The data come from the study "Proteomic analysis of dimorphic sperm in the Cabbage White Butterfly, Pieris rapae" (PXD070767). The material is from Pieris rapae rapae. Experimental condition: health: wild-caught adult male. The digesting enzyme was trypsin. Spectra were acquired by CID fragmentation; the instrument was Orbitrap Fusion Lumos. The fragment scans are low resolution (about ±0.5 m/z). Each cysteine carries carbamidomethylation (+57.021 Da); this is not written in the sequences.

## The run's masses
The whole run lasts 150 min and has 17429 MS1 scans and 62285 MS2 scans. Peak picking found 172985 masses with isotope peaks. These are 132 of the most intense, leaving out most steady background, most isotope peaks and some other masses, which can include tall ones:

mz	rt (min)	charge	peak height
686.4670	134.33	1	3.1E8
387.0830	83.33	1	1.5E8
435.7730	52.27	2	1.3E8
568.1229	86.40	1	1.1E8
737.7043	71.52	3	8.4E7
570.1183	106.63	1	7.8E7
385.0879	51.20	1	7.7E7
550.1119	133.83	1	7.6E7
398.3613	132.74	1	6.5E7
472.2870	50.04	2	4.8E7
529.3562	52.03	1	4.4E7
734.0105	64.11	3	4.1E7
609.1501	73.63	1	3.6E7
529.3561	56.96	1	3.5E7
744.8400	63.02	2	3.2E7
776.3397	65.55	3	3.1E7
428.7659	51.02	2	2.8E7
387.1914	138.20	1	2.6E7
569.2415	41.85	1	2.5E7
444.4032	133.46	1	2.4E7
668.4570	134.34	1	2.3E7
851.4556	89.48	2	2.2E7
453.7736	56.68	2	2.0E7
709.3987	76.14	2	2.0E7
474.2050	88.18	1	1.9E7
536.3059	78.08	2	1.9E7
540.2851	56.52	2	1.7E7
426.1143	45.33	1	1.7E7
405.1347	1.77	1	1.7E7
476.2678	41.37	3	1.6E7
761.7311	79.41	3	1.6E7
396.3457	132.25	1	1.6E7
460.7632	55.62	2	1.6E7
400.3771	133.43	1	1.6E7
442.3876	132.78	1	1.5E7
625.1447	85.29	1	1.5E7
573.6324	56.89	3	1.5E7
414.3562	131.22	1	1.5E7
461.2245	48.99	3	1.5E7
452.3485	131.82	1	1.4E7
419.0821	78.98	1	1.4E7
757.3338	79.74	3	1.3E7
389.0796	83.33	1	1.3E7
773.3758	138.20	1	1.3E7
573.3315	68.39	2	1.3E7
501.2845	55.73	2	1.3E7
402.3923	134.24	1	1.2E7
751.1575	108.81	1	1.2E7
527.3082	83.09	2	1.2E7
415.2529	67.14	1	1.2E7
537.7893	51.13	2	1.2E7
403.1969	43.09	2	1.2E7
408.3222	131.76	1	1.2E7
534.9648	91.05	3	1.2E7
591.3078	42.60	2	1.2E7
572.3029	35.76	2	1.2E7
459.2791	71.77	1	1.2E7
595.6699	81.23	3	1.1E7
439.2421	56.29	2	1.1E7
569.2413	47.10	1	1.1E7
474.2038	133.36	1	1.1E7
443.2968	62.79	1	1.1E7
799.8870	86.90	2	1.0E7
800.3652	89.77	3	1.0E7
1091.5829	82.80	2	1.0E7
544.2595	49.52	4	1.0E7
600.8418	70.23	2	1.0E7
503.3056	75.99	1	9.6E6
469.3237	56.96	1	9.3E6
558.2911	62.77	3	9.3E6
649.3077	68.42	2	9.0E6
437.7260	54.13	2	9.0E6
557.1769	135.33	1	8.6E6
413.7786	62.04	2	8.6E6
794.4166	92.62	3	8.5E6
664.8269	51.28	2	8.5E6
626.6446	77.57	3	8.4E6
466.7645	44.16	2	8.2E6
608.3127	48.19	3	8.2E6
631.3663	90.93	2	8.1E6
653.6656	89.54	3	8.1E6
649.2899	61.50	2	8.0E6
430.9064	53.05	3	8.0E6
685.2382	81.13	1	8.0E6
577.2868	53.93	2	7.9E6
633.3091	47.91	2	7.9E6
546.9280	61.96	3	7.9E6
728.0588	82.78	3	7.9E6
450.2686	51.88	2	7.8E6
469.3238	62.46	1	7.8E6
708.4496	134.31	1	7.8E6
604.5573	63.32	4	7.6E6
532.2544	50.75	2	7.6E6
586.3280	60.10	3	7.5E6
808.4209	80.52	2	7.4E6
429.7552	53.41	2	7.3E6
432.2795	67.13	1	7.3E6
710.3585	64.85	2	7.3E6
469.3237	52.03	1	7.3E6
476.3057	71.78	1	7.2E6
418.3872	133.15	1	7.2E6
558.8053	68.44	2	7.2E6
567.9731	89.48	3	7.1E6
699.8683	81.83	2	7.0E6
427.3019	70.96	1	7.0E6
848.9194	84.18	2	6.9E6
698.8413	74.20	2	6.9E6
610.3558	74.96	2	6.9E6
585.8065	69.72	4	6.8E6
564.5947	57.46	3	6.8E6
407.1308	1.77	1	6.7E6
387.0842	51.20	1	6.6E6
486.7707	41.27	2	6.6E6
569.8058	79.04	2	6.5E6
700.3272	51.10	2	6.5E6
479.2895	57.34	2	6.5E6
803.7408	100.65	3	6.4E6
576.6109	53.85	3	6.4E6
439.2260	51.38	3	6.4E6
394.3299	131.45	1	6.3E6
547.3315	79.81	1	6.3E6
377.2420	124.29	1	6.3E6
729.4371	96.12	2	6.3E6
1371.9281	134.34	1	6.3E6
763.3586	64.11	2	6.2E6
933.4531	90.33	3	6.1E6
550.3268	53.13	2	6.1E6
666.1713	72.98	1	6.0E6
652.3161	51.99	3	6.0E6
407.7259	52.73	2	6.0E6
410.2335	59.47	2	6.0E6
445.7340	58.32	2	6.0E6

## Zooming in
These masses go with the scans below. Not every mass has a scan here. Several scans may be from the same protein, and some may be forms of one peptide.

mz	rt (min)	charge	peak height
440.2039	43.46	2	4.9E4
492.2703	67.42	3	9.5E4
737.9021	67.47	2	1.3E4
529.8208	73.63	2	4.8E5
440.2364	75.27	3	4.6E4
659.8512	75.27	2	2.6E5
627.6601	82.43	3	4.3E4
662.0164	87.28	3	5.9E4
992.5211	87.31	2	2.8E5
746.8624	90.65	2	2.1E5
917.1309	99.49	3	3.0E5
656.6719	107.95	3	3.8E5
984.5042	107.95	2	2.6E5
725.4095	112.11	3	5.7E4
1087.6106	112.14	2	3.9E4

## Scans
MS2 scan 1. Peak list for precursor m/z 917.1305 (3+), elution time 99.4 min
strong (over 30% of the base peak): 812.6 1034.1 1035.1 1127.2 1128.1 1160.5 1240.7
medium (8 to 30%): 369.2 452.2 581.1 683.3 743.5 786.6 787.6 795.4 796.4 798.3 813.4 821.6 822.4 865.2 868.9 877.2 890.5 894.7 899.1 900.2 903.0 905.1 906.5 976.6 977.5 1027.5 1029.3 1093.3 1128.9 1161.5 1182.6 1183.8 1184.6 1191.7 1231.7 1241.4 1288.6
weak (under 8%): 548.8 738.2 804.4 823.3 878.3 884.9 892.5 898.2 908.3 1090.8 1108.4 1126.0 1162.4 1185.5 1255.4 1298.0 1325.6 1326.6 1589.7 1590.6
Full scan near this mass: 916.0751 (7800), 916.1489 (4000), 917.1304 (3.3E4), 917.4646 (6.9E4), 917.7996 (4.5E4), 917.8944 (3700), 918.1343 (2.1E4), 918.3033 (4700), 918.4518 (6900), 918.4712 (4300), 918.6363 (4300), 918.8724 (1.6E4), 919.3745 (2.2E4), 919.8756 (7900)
Possible peptides:
- VGLNLWDFYRPLDPEGNSLISESK - 99%
Interpreted peaks:
581.1	y11++
683.3	b6
738.2	b12++
743.5	y14++
786.6	b13-H2O++
795.4	b13++
798.3	b7
812.6	y15-H2O++
821.6	y15++
865.2	y22+++
903.0	y16++
908.3	b15++
976.6	y17++
1034.1	y18++
1108.4	b9
1127.2	y19++
1160.5	y11
1161.5	y11 isotope
1183.8	y20++
1231.7	y21-H2O++
1240.7	y21++
1325.6	y23++
1589.7	b13
1590.6	b13 isotope

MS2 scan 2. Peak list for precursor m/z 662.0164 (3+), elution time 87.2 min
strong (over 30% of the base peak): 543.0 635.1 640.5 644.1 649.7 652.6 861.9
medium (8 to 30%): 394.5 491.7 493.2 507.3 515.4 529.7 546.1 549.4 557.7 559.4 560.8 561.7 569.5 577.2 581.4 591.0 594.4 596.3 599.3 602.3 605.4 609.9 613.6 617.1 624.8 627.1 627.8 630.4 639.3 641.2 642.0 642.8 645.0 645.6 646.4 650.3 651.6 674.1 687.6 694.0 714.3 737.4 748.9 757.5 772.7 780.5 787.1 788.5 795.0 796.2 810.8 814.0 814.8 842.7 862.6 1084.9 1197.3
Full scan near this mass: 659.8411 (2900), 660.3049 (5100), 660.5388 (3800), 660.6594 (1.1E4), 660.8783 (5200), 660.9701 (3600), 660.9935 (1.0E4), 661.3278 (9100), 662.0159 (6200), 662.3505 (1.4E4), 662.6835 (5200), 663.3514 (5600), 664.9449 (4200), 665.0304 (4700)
Possible peptides:
- GLGPEYNNPAALIDTTLPK - 90%
Interpreted peaks:
507.3	b10++
543.0	b11++
599.3	b12++ or b6-H2O
617.1	b6
674.1	y6
861.9	b17-H2O++
1197.3	b12

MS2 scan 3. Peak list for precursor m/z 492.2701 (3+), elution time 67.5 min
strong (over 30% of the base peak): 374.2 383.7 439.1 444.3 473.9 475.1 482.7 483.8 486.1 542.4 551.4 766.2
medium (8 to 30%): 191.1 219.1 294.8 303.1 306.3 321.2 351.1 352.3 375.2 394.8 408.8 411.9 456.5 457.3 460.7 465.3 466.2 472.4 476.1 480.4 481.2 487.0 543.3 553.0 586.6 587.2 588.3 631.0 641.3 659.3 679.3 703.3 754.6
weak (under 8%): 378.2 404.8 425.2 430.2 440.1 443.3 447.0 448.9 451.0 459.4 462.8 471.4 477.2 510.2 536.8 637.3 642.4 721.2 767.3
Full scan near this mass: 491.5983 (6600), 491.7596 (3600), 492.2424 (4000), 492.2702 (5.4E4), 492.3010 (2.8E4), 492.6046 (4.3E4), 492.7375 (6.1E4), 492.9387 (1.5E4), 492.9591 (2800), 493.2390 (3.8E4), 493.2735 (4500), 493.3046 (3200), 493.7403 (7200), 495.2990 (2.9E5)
Possible peptides:
- RLCCLLATIAQR - 99%
Interpreted peaks:
294.8	y5++
303.1	y2
352.3	b5++
374.2	y3
375.2	y3 isotope
408.8	b6++
430.2	b3
443.3	y8++
444.3	b7++
542.4	b9-H2O++
551.4	b9++
587.2	b10++
588.3	y5
659.3	y6
703.3	b5

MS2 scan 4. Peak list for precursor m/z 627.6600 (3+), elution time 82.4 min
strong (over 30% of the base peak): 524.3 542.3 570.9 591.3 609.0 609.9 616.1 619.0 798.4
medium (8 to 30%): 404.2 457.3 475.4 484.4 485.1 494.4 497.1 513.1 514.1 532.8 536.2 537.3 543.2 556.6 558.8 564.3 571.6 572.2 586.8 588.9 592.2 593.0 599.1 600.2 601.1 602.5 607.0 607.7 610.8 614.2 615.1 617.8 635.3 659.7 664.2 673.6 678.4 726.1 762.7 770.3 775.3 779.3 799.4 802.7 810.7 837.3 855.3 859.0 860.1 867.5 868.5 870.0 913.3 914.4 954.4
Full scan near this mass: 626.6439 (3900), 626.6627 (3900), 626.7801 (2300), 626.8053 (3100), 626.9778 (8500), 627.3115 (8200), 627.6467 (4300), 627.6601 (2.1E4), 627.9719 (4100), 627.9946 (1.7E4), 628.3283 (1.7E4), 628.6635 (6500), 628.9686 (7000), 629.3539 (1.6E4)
Possible peptides:
- FIKDSYTLDYVEFIK - 99%
Interpreted peaks:
457.3	y7++
536.2	y4
542.3	b9++
564.3	y9++
591.3	b5
592.2	b5 isotope
635.3	y5
673.6	b11++
798.4	y6
799.4	y6 isotope
855.3	b7
867.5	y14++
913.3	y7
914.4	y7 isotope

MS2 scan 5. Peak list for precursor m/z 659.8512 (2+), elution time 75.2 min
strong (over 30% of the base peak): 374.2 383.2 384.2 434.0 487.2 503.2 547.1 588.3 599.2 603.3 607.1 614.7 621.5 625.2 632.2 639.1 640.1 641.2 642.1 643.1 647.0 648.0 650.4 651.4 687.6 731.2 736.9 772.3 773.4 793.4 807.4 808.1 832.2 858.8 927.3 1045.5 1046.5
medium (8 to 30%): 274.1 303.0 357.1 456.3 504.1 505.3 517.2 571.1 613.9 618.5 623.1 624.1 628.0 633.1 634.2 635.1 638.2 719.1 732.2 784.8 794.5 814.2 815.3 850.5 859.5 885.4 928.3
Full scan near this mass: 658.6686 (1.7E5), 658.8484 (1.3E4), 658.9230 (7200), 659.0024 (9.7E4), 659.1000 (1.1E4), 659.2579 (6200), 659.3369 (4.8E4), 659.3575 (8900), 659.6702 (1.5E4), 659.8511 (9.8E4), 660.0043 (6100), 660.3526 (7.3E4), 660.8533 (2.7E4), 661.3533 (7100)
Compared with scan 3, the neutral mass is about 156.10 Da lighter. Shared peaks include that scan's y2, y3 and y5. Shifted by that mass: that scan's b3 to 274.1 (b2 here), b5 to 547.1 (b4 here).
Possible peptides:
- LCCLLATIAQR - 99%
Interpreted peaks:
274.1	b2
303.0	y2
357.1	y3-NH3
374.2	y3
434.0	b3
487.2	y4
547.1	b4
588.3	y5
603.3	y10++
731.2	b6
732.2	b6 isotope
772.3	y7
832.2	b7
885.4	y8
1045.5	y9
1046.5	y9 isotope

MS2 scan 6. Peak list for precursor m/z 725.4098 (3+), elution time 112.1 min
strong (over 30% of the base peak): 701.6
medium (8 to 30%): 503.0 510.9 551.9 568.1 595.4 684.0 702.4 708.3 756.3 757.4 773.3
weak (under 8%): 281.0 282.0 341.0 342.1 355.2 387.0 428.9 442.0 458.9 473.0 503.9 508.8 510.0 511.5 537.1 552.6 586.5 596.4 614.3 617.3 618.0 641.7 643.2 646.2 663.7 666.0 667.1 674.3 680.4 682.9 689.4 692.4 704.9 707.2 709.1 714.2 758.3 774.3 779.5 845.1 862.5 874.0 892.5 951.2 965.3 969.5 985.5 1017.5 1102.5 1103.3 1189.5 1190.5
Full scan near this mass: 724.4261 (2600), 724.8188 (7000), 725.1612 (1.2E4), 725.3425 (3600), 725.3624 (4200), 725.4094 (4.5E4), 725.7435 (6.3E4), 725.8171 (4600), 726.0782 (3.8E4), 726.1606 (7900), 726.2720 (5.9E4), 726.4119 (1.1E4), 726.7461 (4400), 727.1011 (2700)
Possible peptides:
- ILNYIGVLVSPEDFNLLVR - 99%
Interpreted peaks:
341.0	b3
503.0	y8++
551.9	y9++
595.4	y10++
617.3	b5
674.3	b6
692.4	y12-H2O++
701.6	y12++
707.2	b13++
756.3	b7-NH3
757.4	b7-NH3 isotope
773.3	b7
774.3	b7 isotope
779.5	y14++
985.5	b9
1102.5	y9
1103.3	y9 isotope
1189.5	y10
1190.5	y10 isotope

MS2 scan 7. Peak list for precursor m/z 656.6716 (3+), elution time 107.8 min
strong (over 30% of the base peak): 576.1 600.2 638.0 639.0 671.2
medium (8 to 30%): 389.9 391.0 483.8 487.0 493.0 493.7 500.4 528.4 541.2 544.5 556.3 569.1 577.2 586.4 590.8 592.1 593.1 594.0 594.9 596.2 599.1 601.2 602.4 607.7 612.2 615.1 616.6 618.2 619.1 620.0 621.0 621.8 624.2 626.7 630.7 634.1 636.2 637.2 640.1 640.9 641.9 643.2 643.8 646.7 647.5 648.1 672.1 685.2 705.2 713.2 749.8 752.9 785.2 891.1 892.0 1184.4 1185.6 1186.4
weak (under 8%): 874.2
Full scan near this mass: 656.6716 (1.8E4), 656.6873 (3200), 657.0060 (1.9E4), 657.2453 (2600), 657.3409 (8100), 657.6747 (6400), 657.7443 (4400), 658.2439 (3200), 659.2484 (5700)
Possible peptides:
- SVIGLSDAEIAQLADYFR - 90%
Interpreted peaks:
593.1	b12++
600.2	y4
601.2	y4 isotope
671.2	y5
672.1	y5 isotope
685.2	b14++
749.8	y13++

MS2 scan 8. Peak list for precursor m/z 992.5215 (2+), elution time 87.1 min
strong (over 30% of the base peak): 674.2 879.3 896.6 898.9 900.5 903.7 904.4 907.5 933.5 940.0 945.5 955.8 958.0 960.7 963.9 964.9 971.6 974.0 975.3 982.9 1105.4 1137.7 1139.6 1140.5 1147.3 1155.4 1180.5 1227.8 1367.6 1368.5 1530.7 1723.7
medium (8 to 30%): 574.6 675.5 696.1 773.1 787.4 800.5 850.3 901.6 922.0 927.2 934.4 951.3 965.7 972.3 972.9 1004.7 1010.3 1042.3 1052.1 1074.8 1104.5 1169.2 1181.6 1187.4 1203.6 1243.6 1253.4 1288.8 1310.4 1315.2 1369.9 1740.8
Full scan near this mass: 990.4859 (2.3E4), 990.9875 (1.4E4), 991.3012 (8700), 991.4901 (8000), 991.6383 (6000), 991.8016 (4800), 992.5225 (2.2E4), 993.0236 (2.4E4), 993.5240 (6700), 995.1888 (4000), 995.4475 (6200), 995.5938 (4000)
Possible peptides:
- GLGPEYNNPAALIDTTLPK - 99%
Interpreted peaks:
674.2	y6
675.5	y13-H2O++
787.4	y7
879.3	y16++
900.5	y8
901.6	y8 isotope
907.5	y17++
963.9	y18++
971.6	y9
1139.6	y11
1140.5	y11 isotope
1253.4	y12
1310.4	b13
1367.6	y13
1368.5	y13 isotope
1530.7	y14
1740.8	b17

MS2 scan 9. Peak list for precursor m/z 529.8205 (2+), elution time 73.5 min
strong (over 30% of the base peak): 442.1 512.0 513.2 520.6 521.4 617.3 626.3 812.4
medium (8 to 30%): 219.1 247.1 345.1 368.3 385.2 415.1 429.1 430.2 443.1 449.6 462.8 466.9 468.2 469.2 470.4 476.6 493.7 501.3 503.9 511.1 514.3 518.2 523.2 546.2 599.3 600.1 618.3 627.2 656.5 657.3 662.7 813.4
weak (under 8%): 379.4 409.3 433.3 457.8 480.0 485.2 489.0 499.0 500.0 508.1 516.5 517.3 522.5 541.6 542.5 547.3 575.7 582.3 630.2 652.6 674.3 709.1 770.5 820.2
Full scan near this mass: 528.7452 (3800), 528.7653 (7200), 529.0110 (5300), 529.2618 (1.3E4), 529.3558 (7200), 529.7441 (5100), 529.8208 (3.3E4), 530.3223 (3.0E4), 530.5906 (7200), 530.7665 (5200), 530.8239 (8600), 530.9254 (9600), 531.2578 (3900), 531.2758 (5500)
Possible peptides:
- FVSVLAGPLR - 99%
Interpreted peaks:
219.1	a2
247.1	b2
385.2	y3
415.1	b4-H2O
433.3	b4
442.1	y4
443.1	y4 isotope
513.2	y5
514.3	y5 isotope
518.2	a5
520.6	p-H2O++
546.2	b5
599.3	b6-H2O
600.1	b6-H2O isotope
617.3	b6
618.3	b6 isotope
626.3	y6
627.2	y6 isotope
674.3	b7
812.4	y8
813.4	y8 isotope

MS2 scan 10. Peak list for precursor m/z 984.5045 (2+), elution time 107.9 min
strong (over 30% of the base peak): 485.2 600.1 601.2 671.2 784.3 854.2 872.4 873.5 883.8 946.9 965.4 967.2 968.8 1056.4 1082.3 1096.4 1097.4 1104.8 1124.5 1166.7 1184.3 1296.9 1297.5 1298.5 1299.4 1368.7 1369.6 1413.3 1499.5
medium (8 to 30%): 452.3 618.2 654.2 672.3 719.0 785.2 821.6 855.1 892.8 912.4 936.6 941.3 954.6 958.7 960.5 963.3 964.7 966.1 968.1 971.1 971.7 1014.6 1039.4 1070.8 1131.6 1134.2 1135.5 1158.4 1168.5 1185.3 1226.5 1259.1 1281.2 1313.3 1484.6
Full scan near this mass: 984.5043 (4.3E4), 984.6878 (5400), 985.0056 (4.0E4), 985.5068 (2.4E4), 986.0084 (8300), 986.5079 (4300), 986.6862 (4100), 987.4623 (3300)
Possible peptides:
- SVIGLSDAEIAQLADYFR - 90%
Interpreted peaks:
452.3	b5-H2O
485.2	y3
600.1	y4
601.2	y4 isotope
654.2	b7-H2O or y5-NH3
671.2	y5
784.3	y6
785.2	y6 isotope
872.4	b9
912.4	y7
1056.4	b11
1096.4	y9
1184.3	b12
1185.3	b12 isotope
1297.5	b13
1298.5	b13 isotope
1368.7	b14
1369.6	b14 isotope

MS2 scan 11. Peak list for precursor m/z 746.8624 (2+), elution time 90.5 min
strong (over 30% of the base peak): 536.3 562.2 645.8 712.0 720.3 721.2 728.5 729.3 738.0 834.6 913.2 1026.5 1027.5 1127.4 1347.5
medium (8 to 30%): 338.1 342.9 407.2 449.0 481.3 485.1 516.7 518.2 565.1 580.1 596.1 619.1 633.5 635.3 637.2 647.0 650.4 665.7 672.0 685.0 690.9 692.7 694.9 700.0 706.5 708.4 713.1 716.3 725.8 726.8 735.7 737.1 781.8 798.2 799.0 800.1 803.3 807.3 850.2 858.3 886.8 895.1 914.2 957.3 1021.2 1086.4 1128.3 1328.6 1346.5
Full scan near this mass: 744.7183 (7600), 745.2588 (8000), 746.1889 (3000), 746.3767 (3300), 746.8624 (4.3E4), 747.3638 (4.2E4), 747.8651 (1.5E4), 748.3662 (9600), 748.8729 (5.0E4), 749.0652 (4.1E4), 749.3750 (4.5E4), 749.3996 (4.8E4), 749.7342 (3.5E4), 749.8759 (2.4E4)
Compared with scan 4, the neutral mass is about 388.25 Da lighter. The peaks in common include that scan's y4, y5, y6 and y7.
Possible peptides:
- DSYTLDYVEFIK - 99%
Interpreted peaks:
338.1	a3
407.2	y3
449.0	b4-H2O
518.2	y4-H2O
536.3	y4
562.2	b5-H2O
580.1	b5
635.3	y5
645.8	y10++
738.0	p-H2O++
798.2	y6
858.3	b7
913.2	y7
914.2	y7 isotope
957.3	b8
1026.5	y8
1027.5	y8 isotope
1086.4	b9
1127.4	y9
1128.3	y9 isotope
1346.5	b11

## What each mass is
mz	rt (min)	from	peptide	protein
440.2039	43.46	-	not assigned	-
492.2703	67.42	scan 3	RLCCLLATIAQR	EF-hand domain-containing protein (A0A821Q344)
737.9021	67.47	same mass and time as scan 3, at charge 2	RLCCLLATIAQR	EF-hand domain-containing protein (A0A821Q344)
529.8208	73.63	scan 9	FVSVLAGPLR	EF-hand domain-containing protein (A0A821Q344)
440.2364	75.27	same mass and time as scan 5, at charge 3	LCCLLATIAQR	EF-hand domain-containing protein (A0A821Q344)
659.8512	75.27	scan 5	LCCLLATIAQR	EF-hand domain-containing protein (A0A821Q344)
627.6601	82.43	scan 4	FIKDSYTLDYVEFIK	EF-hand domain-containing protein (A0A821Q344)
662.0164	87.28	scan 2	GLGPEYNNPAALIDTTLPK	EF-hand domain-containing protein (A0A821Q344)
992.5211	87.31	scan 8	GLGPEYNNPAALIDTTLPK	EF-hand domain-containing protein (A0A821Q344)
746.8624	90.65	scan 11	DSYTLDYVEFIK	EF-hand domain-containing protein (A0A821Q344)
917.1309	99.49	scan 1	VGLNLWDFYRPLDPEGNSLISESK	EF-hand domain-containing protein (A0A821Q344)
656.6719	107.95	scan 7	SVIGLSDAEIAQLADYFR	EF-hand domain-containing protein (A0A821Q344)
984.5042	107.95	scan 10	SVIGLSDAEIAQLADYFR	EF-hand domain-containing protein (A0A821Q344)
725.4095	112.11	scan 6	ILNYIGVLVSPEDFNLLVR	EF-hand domain-containing protein (A0A821Q344)
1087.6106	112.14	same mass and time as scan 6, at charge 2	ILNYIGVLVSPEDFNLLVR	EF-hand domain-containing protein (A0A821Q344)

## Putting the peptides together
- Scans 1, 2, 3, 4, 5, 6, 7, 8, 9, 10 and 11: 9 peptides of EF-hand domain-containing protein (PMACD_LOCUS4461, A0A821Q344, Pieris macdunnoughi). These scans cover residues 27-78, 131-142, 171-189, 191-205 and 217-235 of its 715 residues.